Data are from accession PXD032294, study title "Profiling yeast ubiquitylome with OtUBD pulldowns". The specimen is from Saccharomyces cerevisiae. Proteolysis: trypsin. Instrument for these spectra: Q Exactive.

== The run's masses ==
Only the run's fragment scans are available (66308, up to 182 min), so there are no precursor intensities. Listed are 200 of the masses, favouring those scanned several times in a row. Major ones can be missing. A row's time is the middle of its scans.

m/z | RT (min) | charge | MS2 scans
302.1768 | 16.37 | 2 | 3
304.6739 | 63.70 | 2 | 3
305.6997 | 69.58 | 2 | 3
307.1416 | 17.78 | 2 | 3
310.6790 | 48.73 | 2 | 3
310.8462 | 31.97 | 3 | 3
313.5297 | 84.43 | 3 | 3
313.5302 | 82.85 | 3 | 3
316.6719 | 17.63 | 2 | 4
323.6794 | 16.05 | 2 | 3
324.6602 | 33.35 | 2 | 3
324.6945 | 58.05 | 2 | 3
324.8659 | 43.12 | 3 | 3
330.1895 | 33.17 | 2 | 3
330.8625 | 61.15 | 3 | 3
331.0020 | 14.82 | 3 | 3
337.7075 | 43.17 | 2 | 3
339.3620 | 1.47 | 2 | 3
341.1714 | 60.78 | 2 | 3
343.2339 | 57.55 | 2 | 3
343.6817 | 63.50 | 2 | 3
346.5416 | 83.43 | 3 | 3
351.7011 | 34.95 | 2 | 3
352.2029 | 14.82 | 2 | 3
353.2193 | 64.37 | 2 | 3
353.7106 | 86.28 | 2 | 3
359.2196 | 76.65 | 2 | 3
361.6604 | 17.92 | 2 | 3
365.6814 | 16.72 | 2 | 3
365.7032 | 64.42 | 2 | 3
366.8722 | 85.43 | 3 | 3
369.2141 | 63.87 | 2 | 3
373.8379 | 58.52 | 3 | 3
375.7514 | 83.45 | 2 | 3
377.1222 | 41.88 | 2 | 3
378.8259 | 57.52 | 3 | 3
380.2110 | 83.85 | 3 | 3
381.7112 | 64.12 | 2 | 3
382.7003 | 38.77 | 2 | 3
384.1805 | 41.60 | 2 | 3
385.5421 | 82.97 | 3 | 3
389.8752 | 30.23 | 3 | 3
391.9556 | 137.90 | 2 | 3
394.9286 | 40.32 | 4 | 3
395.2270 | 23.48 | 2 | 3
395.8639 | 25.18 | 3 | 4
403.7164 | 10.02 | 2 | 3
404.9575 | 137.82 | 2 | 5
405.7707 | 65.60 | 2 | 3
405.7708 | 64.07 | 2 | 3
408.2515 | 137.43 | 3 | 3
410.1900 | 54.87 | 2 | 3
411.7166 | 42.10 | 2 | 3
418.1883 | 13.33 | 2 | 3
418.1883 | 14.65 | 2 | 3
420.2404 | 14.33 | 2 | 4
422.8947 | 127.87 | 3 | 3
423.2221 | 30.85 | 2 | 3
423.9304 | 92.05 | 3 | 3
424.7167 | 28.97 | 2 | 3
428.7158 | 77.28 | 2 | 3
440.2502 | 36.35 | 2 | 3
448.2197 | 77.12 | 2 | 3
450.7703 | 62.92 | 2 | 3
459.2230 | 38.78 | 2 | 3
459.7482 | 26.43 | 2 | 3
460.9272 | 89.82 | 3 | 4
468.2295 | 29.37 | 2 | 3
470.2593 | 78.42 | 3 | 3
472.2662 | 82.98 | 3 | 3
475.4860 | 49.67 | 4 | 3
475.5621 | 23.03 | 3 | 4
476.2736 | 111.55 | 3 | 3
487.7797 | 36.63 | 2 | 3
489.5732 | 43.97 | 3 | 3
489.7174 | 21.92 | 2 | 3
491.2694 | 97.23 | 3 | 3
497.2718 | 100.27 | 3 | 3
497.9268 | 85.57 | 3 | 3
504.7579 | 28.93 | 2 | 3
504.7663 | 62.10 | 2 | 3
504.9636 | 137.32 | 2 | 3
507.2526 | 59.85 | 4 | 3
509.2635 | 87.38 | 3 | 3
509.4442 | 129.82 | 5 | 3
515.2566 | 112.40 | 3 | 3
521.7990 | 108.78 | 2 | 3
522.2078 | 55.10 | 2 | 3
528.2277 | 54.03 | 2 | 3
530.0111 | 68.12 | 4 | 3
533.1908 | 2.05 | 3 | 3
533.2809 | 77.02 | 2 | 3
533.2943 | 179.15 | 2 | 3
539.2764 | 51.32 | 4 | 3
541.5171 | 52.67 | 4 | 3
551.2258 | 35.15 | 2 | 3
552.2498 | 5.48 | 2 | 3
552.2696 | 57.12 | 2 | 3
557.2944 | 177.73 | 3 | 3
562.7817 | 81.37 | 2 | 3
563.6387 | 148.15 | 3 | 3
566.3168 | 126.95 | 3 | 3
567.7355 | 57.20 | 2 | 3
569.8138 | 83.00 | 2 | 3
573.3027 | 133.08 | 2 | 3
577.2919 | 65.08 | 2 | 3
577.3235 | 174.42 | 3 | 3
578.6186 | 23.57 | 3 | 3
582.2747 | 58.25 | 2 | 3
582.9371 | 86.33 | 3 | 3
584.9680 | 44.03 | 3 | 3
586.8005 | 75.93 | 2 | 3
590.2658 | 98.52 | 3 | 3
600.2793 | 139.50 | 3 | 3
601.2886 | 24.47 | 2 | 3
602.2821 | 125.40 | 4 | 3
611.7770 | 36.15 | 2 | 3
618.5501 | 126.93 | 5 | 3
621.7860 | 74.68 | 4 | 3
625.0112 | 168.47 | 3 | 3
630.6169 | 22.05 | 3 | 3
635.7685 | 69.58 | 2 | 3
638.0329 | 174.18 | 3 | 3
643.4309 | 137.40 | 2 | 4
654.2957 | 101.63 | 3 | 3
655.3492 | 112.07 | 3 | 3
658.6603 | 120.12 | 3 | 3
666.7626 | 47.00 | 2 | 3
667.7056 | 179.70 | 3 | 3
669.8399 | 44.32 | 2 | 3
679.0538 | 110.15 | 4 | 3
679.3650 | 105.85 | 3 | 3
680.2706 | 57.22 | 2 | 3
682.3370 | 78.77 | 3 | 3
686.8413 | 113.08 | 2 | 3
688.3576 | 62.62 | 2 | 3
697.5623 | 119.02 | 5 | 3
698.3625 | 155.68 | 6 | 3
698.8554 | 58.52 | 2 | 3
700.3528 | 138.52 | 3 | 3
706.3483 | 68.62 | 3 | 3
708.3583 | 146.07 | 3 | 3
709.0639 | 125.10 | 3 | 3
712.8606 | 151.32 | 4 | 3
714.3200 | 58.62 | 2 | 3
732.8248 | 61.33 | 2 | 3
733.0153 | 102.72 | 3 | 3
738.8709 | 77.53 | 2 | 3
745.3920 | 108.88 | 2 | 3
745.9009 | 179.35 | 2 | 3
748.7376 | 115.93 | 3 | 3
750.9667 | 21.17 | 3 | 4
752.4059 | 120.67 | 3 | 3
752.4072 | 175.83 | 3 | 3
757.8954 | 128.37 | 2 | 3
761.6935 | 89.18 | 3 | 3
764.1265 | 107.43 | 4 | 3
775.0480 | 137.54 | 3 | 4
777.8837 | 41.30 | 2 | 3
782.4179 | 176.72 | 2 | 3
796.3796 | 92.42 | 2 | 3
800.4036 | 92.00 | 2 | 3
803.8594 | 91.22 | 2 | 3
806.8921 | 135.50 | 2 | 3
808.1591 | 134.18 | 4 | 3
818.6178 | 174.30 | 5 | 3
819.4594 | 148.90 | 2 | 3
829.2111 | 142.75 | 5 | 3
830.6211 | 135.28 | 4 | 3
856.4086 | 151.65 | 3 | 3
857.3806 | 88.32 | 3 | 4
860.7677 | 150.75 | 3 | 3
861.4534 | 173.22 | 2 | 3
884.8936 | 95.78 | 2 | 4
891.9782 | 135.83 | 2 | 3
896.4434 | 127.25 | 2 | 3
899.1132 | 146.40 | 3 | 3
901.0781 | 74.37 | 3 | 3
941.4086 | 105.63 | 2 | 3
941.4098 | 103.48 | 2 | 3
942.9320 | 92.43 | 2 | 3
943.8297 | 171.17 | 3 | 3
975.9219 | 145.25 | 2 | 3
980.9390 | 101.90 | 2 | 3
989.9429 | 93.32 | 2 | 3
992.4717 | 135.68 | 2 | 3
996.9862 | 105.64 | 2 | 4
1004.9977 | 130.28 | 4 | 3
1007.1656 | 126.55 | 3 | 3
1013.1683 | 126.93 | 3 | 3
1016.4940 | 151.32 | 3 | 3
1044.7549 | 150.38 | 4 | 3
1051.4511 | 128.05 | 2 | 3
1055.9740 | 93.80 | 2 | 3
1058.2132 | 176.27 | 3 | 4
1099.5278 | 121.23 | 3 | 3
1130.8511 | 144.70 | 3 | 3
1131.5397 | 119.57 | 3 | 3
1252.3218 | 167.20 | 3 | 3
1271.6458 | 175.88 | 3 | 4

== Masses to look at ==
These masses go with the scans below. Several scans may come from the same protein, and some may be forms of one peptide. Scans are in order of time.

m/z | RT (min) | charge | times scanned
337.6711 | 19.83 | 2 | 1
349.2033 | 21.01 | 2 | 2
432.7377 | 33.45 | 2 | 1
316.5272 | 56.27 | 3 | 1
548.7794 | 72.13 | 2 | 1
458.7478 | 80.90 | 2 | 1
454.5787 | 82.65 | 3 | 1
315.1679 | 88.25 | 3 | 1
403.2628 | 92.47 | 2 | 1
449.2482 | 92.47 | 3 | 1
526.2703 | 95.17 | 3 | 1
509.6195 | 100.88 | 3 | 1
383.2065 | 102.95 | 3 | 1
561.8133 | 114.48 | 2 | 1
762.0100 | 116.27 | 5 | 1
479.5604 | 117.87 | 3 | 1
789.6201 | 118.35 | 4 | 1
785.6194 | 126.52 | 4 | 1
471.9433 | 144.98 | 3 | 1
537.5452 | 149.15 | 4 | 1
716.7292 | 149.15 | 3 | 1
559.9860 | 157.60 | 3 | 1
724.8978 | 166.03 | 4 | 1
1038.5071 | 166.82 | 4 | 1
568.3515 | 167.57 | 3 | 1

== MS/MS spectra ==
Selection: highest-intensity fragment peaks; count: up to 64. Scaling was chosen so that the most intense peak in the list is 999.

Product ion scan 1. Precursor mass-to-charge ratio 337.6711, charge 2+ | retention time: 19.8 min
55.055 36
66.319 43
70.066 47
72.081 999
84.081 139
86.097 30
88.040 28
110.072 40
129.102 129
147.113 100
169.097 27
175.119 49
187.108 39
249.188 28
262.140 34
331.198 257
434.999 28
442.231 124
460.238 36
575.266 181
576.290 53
Fragment assignments: -
Possible sequences: unidentified

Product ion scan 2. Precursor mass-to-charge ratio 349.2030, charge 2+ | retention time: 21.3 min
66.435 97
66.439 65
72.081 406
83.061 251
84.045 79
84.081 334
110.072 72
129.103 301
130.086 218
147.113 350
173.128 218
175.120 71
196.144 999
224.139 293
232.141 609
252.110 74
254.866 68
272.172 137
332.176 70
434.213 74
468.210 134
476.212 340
Fragment assignments: -
Possible sequences: no peptide assigned

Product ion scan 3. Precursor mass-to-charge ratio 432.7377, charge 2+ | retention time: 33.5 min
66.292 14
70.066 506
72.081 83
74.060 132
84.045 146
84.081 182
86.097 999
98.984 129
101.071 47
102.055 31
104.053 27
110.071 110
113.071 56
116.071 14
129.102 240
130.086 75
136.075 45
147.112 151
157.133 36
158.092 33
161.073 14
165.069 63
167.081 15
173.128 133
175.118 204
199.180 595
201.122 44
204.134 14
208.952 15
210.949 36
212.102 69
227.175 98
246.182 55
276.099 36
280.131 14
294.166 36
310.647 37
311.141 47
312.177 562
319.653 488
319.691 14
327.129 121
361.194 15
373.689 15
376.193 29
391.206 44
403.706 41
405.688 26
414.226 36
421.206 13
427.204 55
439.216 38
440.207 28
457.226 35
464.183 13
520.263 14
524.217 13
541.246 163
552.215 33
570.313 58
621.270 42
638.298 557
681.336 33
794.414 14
Fragment assignments: 175.118: y1, 312.177: y2, 427.204: y3, 541.246: y4, 638.298: y5, 319.653: y5^2, 376.193: y6^2, 227.175: b2, 158.092: y1-NH3, 294.166: y2-H2O, 524.217: y4-NH3, 621.270: y5-NH3, 310.647: y5-H2O^2, 311.141: y5-NH3^2, 199.180: a2, 212.102: int(PN), 327.129: int(PND), 70.066: imm. P, 86.097: imm. L/I, 110.071: imm. H
Possible sequences:
- LLPNDHR (0.99)
Source protein: Exportin-1 (CRM1, P30822)

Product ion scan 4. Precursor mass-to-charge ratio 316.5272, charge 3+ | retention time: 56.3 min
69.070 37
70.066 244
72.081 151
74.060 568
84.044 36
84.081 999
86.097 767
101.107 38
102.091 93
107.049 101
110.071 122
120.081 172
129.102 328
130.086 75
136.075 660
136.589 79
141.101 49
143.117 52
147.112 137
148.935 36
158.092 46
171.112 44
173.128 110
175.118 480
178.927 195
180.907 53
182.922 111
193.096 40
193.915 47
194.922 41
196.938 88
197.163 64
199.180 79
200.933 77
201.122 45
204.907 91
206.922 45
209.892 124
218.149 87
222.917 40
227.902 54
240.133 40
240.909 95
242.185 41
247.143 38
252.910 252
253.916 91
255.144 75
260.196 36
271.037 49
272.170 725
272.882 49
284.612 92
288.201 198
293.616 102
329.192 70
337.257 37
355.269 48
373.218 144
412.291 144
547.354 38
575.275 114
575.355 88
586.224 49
Fragment assignments: 175.118: y1, 272.170: y2, 136.589: y2^2, 373.218: y3, 242.185: b2, 355.269: b3, 412.291: b4, 575.355: b5, 158.092: y1-NH3, 255.144: y2-NH3, 337.257: b3-H2O, 101.107: a1, 547.354: a5, 70.066: imm. P, 74.060: imm. T, 84.081: imm. K-NH3, 86.097: imm. L/I, 136.075: imm. Y
Possible sequences:
- KLLGYTPR (0.99)
Source protein: Sterol-4-alpha-carboxylate 3-dehydrogenase ERG26, decarboxylating (ERG26, P53199)

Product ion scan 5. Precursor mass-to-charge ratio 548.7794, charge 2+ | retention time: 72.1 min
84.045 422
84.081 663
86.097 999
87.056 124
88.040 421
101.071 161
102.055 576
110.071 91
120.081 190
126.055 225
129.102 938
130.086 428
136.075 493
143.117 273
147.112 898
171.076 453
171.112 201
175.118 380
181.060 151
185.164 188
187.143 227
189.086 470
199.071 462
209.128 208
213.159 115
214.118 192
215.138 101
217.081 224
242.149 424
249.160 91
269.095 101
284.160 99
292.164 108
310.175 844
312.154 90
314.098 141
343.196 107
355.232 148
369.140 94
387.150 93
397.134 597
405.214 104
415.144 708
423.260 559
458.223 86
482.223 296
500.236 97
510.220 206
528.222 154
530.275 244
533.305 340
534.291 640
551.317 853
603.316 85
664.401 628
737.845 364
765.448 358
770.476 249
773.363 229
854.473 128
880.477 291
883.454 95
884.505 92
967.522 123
Fragment assignments: 147.112: y1, 310.175: y2, 423.260: y3, 551.317: y4, 664.401: y5, 765.448: y6, 880.477: y7, 217.081: b2, 129.102: y1-H2O, 130.086: y1-NH3, 292.164: y2-H2O, 533.305: y4-H2O, 534.291: y4-NH3, 199.071: b2-H2O, 314.098: b3-H2O, 415.144: b4-H2O, 102.055: a1, 189.086: a2, 187.143: int(TI-CO), 215.138: int(TI), 242.149: int(IQ), 343.196: int(TIQ), 355.232: int(IQL), 405.214: int(QLY), 458.223: int(DTIQ), 84.045: imm. E-H2O, 84.081: imm. K-NH3, 86.097: imm. L/I, 88.040: imm. D, 101.071: imm. Q, 136.075: imm. Y
Possible sequences:
- ESDTIQLYK (0.99)
Source protein: Exportin-1 (CRM1, P30822)

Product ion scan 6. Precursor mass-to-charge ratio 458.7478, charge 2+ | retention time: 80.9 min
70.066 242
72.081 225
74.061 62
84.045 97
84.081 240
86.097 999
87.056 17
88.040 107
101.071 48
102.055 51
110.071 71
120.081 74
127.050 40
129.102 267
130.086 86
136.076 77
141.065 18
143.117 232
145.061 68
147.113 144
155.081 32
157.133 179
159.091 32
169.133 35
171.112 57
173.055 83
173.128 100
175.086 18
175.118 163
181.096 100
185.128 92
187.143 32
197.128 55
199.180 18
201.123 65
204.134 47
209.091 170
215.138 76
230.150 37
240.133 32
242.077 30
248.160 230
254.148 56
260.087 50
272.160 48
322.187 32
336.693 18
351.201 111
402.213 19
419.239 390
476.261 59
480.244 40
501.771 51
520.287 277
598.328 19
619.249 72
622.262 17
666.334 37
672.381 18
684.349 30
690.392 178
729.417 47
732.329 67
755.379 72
Fragment assignments: 175.118: y1, 322.187: y2, 419.239: y3, 520.287: y4, 690.392: y6, 402.213: y3-NH3, 672.381: y6-H2O, 336.693: y6-H2O^2, 209.091: b2-H2O, 480.244: b5-H2O, 102.055: a1, 143.117: int(GL-CO), 155.081: int(PG), 171.112: int(GL), 187.143: int(LT-CO), 197.128: int(LT-H2O), 215.138: int(LT), 254.148: int(GLT-H2O), 272.160: int(GLT), 70.066: imm. P, 74.061: imm. T, 84.045: imm. E-H2O, 86.097: imm. L/I, 120.081: imm. F
Possible sequences:
- EPGLTPFR (0.99)
Source protein: Sterol-4-alpha-carboxylate 3-dehydrogenase ERG26, decarboxylating (ERG26, P53199)

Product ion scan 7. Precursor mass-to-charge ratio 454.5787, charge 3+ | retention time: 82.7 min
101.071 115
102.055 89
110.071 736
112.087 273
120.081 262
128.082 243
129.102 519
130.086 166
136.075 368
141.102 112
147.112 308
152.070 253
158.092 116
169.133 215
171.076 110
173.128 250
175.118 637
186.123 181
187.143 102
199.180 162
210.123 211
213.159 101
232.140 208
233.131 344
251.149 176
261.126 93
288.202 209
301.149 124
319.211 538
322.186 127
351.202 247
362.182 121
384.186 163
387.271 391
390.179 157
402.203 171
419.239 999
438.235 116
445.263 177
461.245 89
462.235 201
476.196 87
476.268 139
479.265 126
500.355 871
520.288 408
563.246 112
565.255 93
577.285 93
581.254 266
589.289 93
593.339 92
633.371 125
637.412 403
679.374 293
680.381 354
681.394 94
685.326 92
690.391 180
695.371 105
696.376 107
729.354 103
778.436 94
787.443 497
Relative to scan 6, the neutral mass is about 445.23 Da heavier. The peaks in common include that scan's y1, y2, y3, y4 and y6.
Fragment assignments: 175.118: y1, 322.186: y2, 419.239: y3, 210.123: y3^2, 520.288: y4, 633.371: y5, 690.391: y6, 787.443: y7, 261.126: b2, 729.354: b7, 158.092: y1-NH3, 233.131: a2, 102.055: imm. E, 112.087: imm. R-NH3, 120.081: imm. F
Possible sequences:
- M[Oxidation]LGKEPGLTPFR (0.99)
Source protein: Sterol-4-alpha-carboxylate 3-dehydrogenase ERG26, decarboxylating (ERG26, P53199)

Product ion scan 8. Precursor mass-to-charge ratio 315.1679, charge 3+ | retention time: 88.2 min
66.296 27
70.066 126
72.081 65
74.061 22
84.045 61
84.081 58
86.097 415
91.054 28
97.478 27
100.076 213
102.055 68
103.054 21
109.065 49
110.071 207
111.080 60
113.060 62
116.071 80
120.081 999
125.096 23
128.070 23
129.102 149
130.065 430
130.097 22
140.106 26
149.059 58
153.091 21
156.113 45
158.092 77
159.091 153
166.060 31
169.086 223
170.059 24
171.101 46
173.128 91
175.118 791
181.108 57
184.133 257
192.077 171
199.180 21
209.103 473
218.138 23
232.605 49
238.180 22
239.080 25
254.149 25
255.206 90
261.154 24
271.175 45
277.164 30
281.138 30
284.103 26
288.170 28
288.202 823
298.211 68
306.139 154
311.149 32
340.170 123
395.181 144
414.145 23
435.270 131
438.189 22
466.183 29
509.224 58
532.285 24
Fragment assignments: 175.118: y1, 288.202: y2, 435.270: y3, 218.138: y3^2, 209.103: b2, 395.181: b3, 509.224: b4, 158.092: y1-NH3, 271.175: y2-NH3, 532.285: y4-NH3, 181.108: a2, 438.189: int(HWN), 86.097: imm. L/I, 110.071: imm. H, 120.081: imm. F, 159.091: imm. W
Possible sequences:
- AHWNFLR (0.99)
Source protein: Exportin-1 (CRM1, P30822)

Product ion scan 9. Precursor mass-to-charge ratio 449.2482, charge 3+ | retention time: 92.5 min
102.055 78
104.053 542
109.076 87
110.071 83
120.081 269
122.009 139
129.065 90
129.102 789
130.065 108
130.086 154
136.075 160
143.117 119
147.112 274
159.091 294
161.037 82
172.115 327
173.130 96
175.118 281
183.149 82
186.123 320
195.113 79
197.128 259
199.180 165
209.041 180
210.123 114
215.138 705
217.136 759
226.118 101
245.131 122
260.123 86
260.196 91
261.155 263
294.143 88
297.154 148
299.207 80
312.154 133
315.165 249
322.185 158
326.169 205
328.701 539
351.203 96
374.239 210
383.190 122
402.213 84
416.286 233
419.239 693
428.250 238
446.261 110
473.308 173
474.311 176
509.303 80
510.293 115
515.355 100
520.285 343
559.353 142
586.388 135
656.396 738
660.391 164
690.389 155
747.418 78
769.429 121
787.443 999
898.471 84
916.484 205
Against scan 7, this peptide measures about 15.99 Da lighter. The peaks in common include that scan's y1, y2, y3, y3^2, y4, y6 and y7. Shifted by that mass: scan 7's b2 to 245.131.
Fragment assignments: 175.118: y1, 322.185: y2, 419.239: y3, 210.123: y3^2, 520.285: y4, 690.389: y6, 787.443: y7, 916.484: y8, 245.131: b2, 402.213: y3-NH3, 769.429: y7-H2O, 898.471: y8-H2O, 217.136: a2, 297.154: int(GKE-H2O), 299.207: int(LGK), 315.165: int(GKE), 428.250: int(LGKE), 102.055: imm. E, 104.053: imm. M, 120.081: imm. F
Possible sequences:
- MLGKEPGLTPFR (0.99)
Source protein: Sterol-4-alpha-carboxylate 3-dehydrogenase ERG26, decarboxylating (ERG26, P53199)

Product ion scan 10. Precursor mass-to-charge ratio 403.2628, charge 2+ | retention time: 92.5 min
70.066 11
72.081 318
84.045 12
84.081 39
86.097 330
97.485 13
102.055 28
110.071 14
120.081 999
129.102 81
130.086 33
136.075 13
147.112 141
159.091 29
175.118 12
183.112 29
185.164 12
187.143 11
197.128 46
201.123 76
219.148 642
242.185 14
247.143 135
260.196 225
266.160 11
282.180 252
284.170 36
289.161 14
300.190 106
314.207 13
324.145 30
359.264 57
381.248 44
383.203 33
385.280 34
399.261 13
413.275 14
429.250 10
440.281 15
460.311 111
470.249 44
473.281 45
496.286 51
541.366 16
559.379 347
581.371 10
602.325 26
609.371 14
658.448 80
Fragment assignments: 147.112: y1, 260.196: y2, 359.264: y3, 460.311: y4, 559.379: y5, 658.448: y6, 247.143: b2, 129.102: y1-H2O, 130.086: y1-NH3, 242.185: y2-H2O, 541.366: y5-H2O, 429.250: b4-H2O, 219.148: a2, 183.112: int(VT-H2O), 201.123: int(VT), 282.180: int(VVT-H2O), 300.190: int(VVT), 314.207: int(TVI), 399.261: int(VVTV), 413.275: int(VTVI), 72.081: imm. V, 84.081: imm. K-NH3, 86.097: imm. L/I, 120.081: imm. F
Possible sequences:
- FVVTVIK (0.99)
Source protein: Exportin-1 (CRM1, P30822)

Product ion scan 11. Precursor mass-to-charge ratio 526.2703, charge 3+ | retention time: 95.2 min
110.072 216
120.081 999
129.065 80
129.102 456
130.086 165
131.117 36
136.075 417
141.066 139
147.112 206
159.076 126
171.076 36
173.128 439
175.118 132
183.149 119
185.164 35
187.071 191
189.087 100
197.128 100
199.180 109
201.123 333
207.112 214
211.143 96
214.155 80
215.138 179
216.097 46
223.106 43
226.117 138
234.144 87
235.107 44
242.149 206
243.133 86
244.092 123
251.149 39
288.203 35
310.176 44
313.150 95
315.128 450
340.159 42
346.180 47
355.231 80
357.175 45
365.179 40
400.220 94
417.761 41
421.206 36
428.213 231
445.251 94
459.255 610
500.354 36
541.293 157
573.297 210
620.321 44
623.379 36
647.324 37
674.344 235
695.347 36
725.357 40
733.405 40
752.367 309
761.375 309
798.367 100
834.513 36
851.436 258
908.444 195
Fragment assignments: 147.112: y1, 234.144: y2, 459.255: y4, 573.297: y5, 674.344: y6, 761.375: y7, 908.444: y8, 187.071: b2, 315.128: b3, 428.213: b4, 541.293: b5, 129.102: y1-H2O, 130.086: y1-NH3, 159.076: a2, 400.220: a4, 171.076: int(ST-H2O), 189.087: int(ST), 207.112: int(FS-CO), 214.155: int(QI-CO), 216.097: int(TN), 226.117: int(PQ), 235.107: int(FS), 242.149: int(QI), 244.092: int(DQ), 313.150: int(TNP), 340.159: int(NPQ), 355.231: int(QIL), 357.175: int(DQI), 120.081: imm. F
Possible sequences:
- ADQILQFSTNPQSK (0.99)
Source protein: Exportin-1 (CRM1, P30822)

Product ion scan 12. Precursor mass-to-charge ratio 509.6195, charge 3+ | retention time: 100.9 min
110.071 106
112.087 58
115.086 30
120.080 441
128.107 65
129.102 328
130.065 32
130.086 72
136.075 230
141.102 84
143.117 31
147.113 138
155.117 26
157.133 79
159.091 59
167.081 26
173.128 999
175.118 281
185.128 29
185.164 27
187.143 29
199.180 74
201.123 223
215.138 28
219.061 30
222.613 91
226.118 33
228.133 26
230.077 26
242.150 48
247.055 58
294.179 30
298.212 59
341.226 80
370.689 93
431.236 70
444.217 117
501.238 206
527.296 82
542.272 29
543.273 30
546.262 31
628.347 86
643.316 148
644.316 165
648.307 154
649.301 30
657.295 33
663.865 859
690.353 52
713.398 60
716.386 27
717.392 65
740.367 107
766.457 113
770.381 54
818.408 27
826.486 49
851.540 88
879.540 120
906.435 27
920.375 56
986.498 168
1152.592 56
Fragment assignments: 175.118: y1, 444.217: y4, 222.613: y4^2, 501.238: y5, 648.307: y6, 818.408: y8, 986.498: y10, 628.347: y12^2, 663.865: y13^2, 713.398: y14^2, 201.123: b2, 766.457: b8, 879.540: b9, 173.128: a2, 851.540: a9, 157.133: int(AL-CO), 185.128: int(AL), 226.118: int(PAG), 242.150: int(AGI), 341.226: int(ALR), 112.087: imm. R-NH3, 120.080: imm. F
Possible sequences:
- TVALRPAGIFGPGDR (0.99)
Source protein: Sterol-4-alpha-carboxylate 3-dehydrogenase ERG26, decarboxylating (ERG26, P53199)

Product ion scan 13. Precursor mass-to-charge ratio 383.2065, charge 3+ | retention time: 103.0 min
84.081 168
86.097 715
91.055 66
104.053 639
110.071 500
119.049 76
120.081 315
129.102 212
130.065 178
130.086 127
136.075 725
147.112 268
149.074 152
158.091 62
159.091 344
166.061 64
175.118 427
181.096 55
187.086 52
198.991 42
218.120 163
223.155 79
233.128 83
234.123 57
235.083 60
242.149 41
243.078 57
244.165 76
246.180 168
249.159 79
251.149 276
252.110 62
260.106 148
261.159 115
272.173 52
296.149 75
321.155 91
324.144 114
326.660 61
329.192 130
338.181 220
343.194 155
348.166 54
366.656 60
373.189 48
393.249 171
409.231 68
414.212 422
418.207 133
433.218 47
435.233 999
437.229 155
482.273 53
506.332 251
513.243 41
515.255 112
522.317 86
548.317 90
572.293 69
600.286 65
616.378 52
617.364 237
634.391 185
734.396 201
Fragment assignments: 175.118: y1, 338.181: y2, 435.233: y3, 218.120: y3^2, 548.317: y4, 734.396: y5, 414.212: b3, 600.286: b4, 158.091: y1-NH3, 321.155: y2-NH3, 418.207: y3-NH3, 249.159: a2, 572.293: a4, 223.155: int(LH-CO), 251.149: int(LH), 296.149: int(HW-CO), 324.144: int(HW), 437.229: int(LHW), 86.097: imm. L/I, 110.071: imm. H, 136.075: imm. Y, 159.091: imm. W
Possible sequences:
- YLHWIPYR (0.99)
Source protein: Exportin-1 (CRM1, P30822)

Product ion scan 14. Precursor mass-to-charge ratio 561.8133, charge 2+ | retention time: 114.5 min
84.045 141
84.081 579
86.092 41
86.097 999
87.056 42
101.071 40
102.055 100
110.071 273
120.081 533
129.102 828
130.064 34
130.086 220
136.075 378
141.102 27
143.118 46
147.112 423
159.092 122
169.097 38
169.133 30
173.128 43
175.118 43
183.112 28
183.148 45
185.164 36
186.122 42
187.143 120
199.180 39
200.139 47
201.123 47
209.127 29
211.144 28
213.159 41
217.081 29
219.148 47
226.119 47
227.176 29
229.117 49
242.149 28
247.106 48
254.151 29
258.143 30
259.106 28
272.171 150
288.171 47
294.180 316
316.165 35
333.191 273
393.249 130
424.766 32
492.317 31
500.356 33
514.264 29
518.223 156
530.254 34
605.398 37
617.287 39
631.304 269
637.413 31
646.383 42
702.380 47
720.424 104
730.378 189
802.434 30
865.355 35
Fragment assignments: 147.112: y1, 294.180: y2, 393.249: y3, 492.317: y4, 605.398: y5, 720.424: y6, 424.766: y7^2, 518.223: b4, 631.304: b5, 730.378: b6, 129.102: y1-H2O, 130.086: y1-NH3, 84.045: a1, 247.106: a2, 702.380: a6, 185.164: int(LV-CO), 201.123: int(DL-CO), 213.159: int(LV), 229.117: int(DL), 84.081: imm. K-NH3, 86.097: imm. L/I, 101.071: imm. Q, 120.081: imm. F, 136.075: imm. Y
Possible sequences:
- [Gln->pyro-Glu]-QYKDLVVFK (0.99)
Source protein: Exportin-1 (CRM1, P30822)

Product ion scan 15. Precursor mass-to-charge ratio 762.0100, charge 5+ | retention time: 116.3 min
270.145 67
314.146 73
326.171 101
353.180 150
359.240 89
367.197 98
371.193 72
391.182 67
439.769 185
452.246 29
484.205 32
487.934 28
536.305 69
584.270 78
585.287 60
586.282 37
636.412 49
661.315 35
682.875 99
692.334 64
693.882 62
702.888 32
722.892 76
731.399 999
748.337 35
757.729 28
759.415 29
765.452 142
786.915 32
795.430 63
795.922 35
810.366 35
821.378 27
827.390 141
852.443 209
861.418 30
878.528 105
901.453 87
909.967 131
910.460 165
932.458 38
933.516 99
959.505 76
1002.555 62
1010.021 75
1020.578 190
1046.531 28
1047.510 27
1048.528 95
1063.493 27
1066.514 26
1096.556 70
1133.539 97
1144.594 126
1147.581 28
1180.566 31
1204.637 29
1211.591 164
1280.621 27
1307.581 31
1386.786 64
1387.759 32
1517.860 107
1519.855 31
Fragment assignments: 878.528: y7, 439.769: y7^2, 682.875: y12^2, 731.399: y13^2, 487.934: y13^3, 795.430: y14^2, 852.443: y15^2, 909.967: y16^2, 959.505: y17^2, 1010.021: y18^2, 1144.594: y21^2, 636.412: b6, 765.452: b7, 1020.578: b10, 702.888: b14^2, 1517.860: b15, 722.892: y13-NH3^2, 786.915: y14-NH3^2, 901.453: y16-NH3^2, 1002.555: b10-H2O, 1387.759: b14-NH3, 693.882: b14-H2O^2, 270.145: int(PTA), 326.171: int(PVE), 353.180: int(PASP), 371.193: int(PTAT), 536.305: int(PLPVE), 584.270: int(PSGQVD), 585.287: int(PTATVD)
Possible sequences:
- TKPLPVEPASPSISLPTATVDNQPSGQVDSRPLHIR via the M+1 peak (0.90)
Source protein: Suppressor of yeast profilin deletion (SYP1, P25623)

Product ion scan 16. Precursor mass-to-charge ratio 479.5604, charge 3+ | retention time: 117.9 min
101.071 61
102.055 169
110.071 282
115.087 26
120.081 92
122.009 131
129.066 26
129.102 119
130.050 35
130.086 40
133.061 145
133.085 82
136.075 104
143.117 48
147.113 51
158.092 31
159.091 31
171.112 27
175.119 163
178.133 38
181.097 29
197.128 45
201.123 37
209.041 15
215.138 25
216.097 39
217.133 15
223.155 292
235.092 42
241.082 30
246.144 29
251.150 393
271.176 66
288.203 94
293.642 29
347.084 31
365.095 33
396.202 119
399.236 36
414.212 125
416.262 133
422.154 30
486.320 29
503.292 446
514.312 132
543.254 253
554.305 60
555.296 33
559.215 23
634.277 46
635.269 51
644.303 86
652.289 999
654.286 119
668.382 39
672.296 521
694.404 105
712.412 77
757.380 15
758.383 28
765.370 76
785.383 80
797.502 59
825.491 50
Fragment assignments: 175.119: y1, 288.203: y2, 416.262: y3, 503.292: y4, 652.289: y5, 765.370: y6, 251.150: b2, 414.212: b3, 543.254: b4, 672.296: b5, 785.383: b6, 158.092: y1-NH3, 271.176: y2-NH3, 399.236: y3-NH3, 634.277: y5-H2O, 396.202: b3-H2O, 654.286: b5-H2O, 223.155: a2, 644.303: a5, 216.097: int(SQ), 347.084: int(C[Methylthio]SQ-H2O), 365.095: int(C[Methylthio]SQ), 422.154: int(YEE), 101.071: imm. Q, 102.055: imm. E, 110.071: imm. H, 136.075: imm. Y
Possible sequences:
- HIYEEIC[Methylthio]SQLR (0.99)
Source protein: Exportin-1 (CRM1, P30822)

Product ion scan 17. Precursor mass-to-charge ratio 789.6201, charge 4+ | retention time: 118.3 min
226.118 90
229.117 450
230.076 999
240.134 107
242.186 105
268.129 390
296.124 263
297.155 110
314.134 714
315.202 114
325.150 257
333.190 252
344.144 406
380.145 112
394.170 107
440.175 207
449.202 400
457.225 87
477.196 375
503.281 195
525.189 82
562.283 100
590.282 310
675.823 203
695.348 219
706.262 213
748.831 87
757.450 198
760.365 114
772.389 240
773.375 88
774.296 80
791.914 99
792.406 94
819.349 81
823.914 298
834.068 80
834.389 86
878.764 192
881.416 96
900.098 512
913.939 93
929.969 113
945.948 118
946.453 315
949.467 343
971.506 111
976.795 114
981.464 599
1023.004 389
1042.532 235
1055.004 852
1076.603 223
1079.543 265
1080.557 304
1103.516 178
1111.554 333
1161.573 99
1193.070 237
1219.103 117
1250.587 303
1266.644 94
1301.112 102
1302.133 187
Fragment assignments: 695.348: y11^2, 823.914: y13^2, 881.416: y14^2, 945.948: y15^2, 981.464: y16^2, 1055.004: y17^2, 1111.554: y18^2, 1193.070: y19^2, 1250.587: y20^2, 834.068: y20^3, 1301.112: y21^2, 900.098: y22^3, 229.117: b2, 791.914: y13-CH4SO^2, 949.467: y16-CH4SO^2, 1023.004: y17-CH4SO^2, 1079.543: y18-CH4SO^2, 268.129: b3-H2O, 325.150: b4-H2O, 440.175: b5-H2O, 230.076: int(GGD), 296.124: int(DPT-H2O), 314.134: int(DPT), 380.145: int(TDY), 477.196: int(PTDY), 590.282: int(PTDYL)
Possible sequences:
- EVGGDPTDYLFAEDKENALM[Oxidation]EQNRLER (0.90)
Source protein: Exportin-1 (CRM1, P30822)

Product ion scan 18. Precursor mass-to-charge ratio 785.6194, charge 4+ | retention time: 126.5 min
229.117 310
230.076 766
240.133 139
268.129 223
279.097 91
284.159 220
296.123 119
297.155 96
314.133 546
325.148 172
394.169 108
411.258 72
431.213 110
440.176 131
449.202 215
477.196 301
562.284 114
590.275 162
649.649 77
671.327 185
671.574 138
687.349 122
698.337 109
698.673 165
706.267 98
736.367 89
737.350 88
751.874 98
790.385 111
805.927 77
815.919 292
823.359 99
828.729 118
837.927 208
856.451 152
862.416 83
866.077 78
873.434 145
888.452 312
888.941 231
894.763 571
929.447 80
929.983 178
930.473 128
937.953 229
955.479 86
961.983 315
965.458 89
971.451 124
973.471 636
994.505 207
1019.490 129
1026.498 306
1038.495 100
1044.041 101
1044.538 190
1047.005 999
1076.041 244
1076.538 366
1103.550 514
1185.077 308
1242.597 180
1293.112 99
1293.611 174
Relative to scan 17, the neutral mass is about 16.00 Da lighter. Recurring here: scan 17's b2. Moved by the same mass, divided by the ion's charge: that scan's y11^2 to 687.349, y13^2 to 815.919, y14^2 to 873.434, y15^2 to 937.953, y16^2 to 973.471.
Fragment assignments: 687.349: y11^2, 751.874: y12^2, 815.919: y13^2, 873.434: y14^2, 937.953: y15^2, 973.471: y16^2, 1047.005: y17^2, 698.337: y17^3, 1103.550: y18^2, 1185.077: y19^2, 790.385: y19^3, 1242.597: y20^2, 828.729: y20^3, 1293.112: y21^2, 862.416: y21^3, 894.763: y22^3, 229.117: b2, 929.447: y15-NH3^2, 1038.495: y17-NH3^2, 268.129: b3-H2O, 325.148: b4-H2O, 440.176: b5-H2O, 230.076: int(GGD), 279.097: int(DY), 296.123: int(DPT-H2O), 314.133: int(DPT), 477.196: int(PTDY), 737.350: int(PTDYLF), 698.673: y17^3 iso1, 1293.611: y21^2 iso1
Possible sequences:
- EVGGDPTDYLFAEDKENALMEQNRLER (0.99)
Source protein: Exportin-1 (CRM1, P30822)

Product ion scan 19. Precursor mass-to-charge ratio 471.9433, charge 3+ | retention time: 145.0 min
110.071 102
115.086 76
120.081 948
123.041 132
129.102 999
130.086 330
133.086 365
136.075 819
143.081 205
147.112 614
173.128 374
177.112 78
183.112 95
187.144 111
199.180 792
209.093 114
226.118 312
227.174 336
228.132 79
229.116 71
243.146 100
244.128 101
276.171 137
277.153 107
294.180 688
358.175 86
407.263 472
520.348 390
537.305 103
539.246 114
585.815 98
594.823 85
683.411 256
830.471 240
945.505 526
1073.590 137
Fragment assignments: 147.112: y1, 294.180: y2, 407.263: y3, 520.348: y4, 683.411: y5, 830.471: y6, 945.505: y7, 1073.590: y8, 537.305: y8^2, 227.174: b2, 129.102: y1-H2O, 130.086: y1-NH3, 276.171: y2-H2O, 277.153: y2-NH3, 585.815: y9-NH3^2, 199.180: a2, 228.132: int(LN), 243.146: int(NK), 244.128: int(KD), 539.246: int(DFYL), 120.081: imm. F, 136.075: imm. Y
Possible sequences:
- LLNKDFYLLFK (0.99)
Source protein: Suppressor of yeast profilin deletion (SYP1, P25623)

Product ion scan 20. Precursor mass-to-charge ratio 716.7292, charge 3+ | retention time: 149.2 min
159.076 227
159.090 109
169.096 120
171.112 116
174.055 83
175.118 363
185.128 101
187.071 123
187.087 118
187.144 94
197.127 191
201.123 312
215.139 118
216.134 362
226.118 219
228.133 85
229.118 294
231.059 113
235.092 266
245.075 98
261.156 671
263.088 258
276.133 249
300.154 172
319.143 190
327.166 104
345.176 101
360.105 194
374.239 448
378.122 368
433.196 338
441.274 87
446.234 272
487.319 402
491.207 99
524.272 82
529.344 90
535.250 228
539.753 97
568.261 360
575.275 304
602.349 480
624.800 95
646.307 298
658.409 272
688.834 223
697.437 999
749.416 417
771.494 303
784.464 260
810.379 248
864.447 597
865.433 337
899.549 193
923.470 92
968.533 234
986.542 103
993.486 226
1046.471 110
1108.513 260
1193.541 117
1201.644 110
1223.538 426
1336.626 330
Fragment assignments: 658.409: y6, 771.494: y7, 899.549: y8, 319.143: b5^2, 433.196: b7^2, 539.753: b9^2, 568.261: b10^2, 624.800: b11^2, 688.834: b12^2, 441.274: y8-H2O^2
Possible sequences:
- HNNRDVEVNGLQIALDLVK via the M+1 peak (0.70)
Source protein: Exportin-1 (CRM1, P30822), if the peptide is right

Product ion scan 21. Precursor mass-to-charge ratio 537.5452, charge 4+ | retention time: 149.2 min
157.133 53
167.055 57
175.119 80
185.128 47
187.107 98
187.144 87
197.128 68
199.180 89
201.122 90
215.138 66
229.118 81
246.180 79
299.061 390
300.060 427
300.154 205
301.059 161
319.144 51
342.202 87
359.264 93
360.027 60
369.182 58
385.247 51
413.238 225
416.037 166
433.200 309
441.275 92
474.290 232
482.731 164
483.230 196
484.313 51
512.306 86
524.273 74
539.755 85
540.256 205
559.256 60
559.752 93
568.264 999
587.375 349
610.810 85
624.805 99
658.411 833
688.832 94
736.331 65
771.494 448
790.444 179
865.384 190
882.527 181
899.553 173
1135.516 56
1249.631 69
Fragment assignments: 246.180: y2, 359.264: y3, 474.290: y4, 587.375: y5, 658.411: y6, 771.494: y7, 899.553: y8, 319.144: b5^2, 865.384: b7, 433.200: b7^2, 482.731: b8^2, 539.755: b9^2, 1135.516: b10, 568.264: b10^2, 624.805: b11^2, 688.832: b12^2, 882.527: y8-NH3, 441.275: y8-H2O^2, 559.256: b10-H2O^2, 559.752: b10-NH3^2, 157.133: int(IA-CO), 185.128: int(IA), 201.122: int(VE-CO), 229.118: int(VE), 300.154: int(ALD), 342.202: int(LDL), 413.238: int(IALD), 483.230: b8^2 iso1
Possible sequences:
- HNNRDVEVNGLQIALDLVK (0.99)
Source protein: Exportin-1 (CRM1, P30822)

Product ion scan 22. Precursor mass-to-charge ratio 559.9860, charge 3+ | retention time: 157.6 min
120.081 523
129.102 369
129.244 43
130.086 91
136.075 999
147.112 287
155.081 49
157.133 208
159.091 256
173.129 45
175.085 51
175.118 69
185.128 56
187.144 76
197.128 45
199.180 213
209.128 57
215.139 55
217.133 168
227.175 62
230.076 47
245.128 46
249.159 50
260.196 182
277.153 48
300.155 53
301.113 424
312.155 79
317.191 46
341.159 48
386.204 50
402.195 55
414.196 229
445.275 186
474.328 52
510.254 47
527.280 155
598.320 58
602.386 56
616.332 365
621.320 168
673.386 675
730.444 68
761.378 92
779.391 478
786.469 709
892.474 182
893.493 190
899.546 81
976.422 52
Fragment assignments: 147.112: y1, 260.196: y2, 445.275: y4, 673.386: y6, 786.469: y7, 899.546: y8, 402.195: b4, 616.332: b6, 779.391: b7, 892.474: b8, 129.102: y1-H2O, 130.086: y1-NH3, 598.320: b6-H2O, 300.155: b6-NH3^2, 761.378: b7-H2O, 157.133: int(AL-CO), 185.128: int(AL), 187.144: int(TL-CO), 197.128: int(TL-H2O), 199.180: int(IL-CO), 215.139: int(TL), 227.175: int(IL), 230.076: int(DN), 249.159: int(LY-CO), 277.153: int(LY), 301.113: int(DNA), 414.196: int(LDNA), 136.075: imm. Y
Possible sequences:
- SAKDTLYILLDNALK (0.99)
Source protein: Valine--tRNA ligase, mitochondrial (VAS1, P07806)

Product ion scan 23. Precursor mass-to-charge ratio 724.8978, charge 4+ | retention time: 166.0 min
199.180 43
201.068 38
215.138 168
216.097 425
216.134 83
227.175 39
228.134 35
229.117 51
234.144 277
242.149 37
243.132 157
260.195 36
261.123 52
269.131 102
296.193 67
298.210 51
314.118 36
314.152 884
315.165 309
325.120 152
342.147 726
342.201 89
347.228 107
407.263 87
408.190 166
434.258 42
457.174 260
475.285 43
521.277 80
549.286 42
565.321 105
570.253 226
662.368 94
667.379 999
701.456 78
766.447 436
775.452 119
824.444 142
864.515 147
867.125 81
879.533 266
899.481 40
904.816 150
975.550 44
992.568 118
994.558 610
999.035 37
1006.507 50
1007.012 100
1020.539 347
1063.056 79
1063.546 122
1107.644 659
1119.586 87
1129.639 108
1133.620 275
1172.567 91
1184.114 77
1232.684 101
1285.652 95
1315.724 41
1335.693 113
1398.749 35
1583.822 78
Fragment assignments: 234.144: y2, 347.228: y3, 475.285: y4, 701.456: y6, 864.515: y7, 992.568: y8, 1129.639: y9, 565.321: y9^2, 867.125: y22^3, 904.816: y23^3, 298.210: b3, 216.134: y2-H2O, 975.550: y8-NH3, 549.286: b10-NH3^2
Possible sequences:
- ALLESDESLRELLLNAHQYLIQLSK (0.90)
Source protein: Exportin-1 (CRM1, P30822)

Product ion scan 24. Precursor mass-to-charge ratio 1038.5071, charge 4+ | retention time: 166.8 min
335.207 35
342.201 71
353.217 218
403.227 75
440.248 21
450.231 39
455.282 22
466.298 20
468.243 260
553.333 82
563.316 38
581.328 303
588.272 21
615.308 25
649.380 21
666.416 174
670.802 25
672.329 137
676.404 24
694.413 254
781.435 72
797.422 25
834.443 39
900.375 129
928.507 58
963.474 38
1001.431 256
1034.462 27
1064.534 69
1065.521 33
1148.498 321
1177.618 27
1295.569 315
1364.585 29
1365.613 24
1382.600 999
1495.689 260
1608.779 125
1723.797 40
Fragment assignments: -
Possible sequences: not identified

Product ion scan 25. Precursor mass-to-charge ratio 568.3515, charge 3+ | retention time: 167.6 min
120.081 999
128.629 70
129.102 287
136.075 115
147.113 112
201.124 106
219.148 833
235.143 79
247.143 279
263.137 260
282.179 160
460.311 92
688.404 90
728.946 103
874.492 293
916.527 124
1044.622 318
Fragment assignments: 147.113: y1, 460.311: y4, 916.527: y8, 1044.622: y9, 728.946: y13^2, 247.143: b2, 129.102: y1-H2O, 219.148: a2, 201.124: int(VT), 120.081: imm. F
Possible sequences:
- FVVTVIKDLLDLTVK (0.90)
Source protein: Exportin-1 (CRM1, P30822)

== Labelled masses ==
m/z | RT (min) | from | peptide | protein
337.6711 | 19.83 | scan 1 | no label | -
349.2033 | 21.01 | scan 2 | no label | -
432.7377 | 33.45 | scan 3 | LLPNDHR | CRM1
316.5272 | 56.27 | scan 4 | KLLGYTPR | ERG26
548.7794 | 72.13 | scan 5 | ESDTIQLYK | CRM1
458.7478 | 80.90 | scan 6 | EPGLTPFR | ERG26
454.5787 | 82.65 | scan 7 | M[Oxidation]LGKEPGLTPFR | ERG26
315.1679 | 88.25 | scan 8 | AHWNFLR | CRM1
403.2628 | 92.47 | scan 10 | FVVTVIK | CRM1
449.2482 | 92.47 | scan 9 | MLGKEPGLTPFR | ERG26
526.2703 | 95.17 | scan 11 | ADQILQFSTNPQSK | CRM1
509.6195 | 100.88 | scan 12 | TVALRPAGIFGPGDR | ERG26
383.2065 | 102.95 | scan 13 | YLHWIPYR | CRM1
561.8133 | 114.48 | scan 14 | [Gln->pyro-Glu]-QYKDLVVFK | CRM1
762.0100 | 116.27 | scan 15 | TKPLPVEPASPSISLPTATVDNQPSGQVDSRPLHIR via the M+1 peak | SYP1
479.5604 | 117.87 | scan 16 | HIYEEIC[Methylthio]SQLR | CRM1
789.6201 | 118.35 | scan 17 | EVGGDPTDYLFAEDKENALM[Oxidation]EQNRLER | CRM1
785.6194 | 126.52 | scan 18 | EVGGDPTDYLFAEDKENALMEQNRLER | CRM1
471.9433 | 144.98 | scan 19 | LLNKDFYLLFK | SYP1
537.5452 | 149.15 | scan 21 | HNNRDVEVNGLQIALDLVK | CRM1
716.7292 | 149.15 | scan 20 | HNNRDVEVNGLQIALDLVK via the M+1 peak (uncertain) | CRM1, if the peptide is right
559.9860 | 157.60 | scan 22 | SAKDTLYILLDNALK | VAS1
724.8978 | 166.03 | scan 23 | ALLESDESLRELLLNAHQYLIQLSK | CRM1
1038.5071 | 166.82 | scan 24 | no label | -
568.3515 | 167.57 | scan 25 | FVVTVIKDLLDLTVK | CRM1

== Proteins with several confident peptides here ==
- Scans 3, 5, 8, 10, 11, 13, 14, 16, 17, 18, 21, 23 and 25: 12 peptides of Exportin-1 (CRM1, P30822). These scans cover residues 51-64, 81-87, 220-227, 328-352, 418-428, 458-466, 527-541, 568-574, 895-913, 1021-1029 and 1041-1067 of its 1084 residues. Scan 20 may belong here too.
- Scans 4, 6, 7, 9 and 12: 4 peptides of Sterol-4-alpha-carboxylate 3-dehydrogenase ERG26, decarboxylating (ERG26, P53199). These scans cover residues 174-188, 296-307 and 324-331 of its 349 residues.
- Scans 15 and 19: 2 peptides of Suppressor of yeast profilin deletion (SYP1, P25623). These scans cover residues 34-44 and 487-522 of its 870 residues.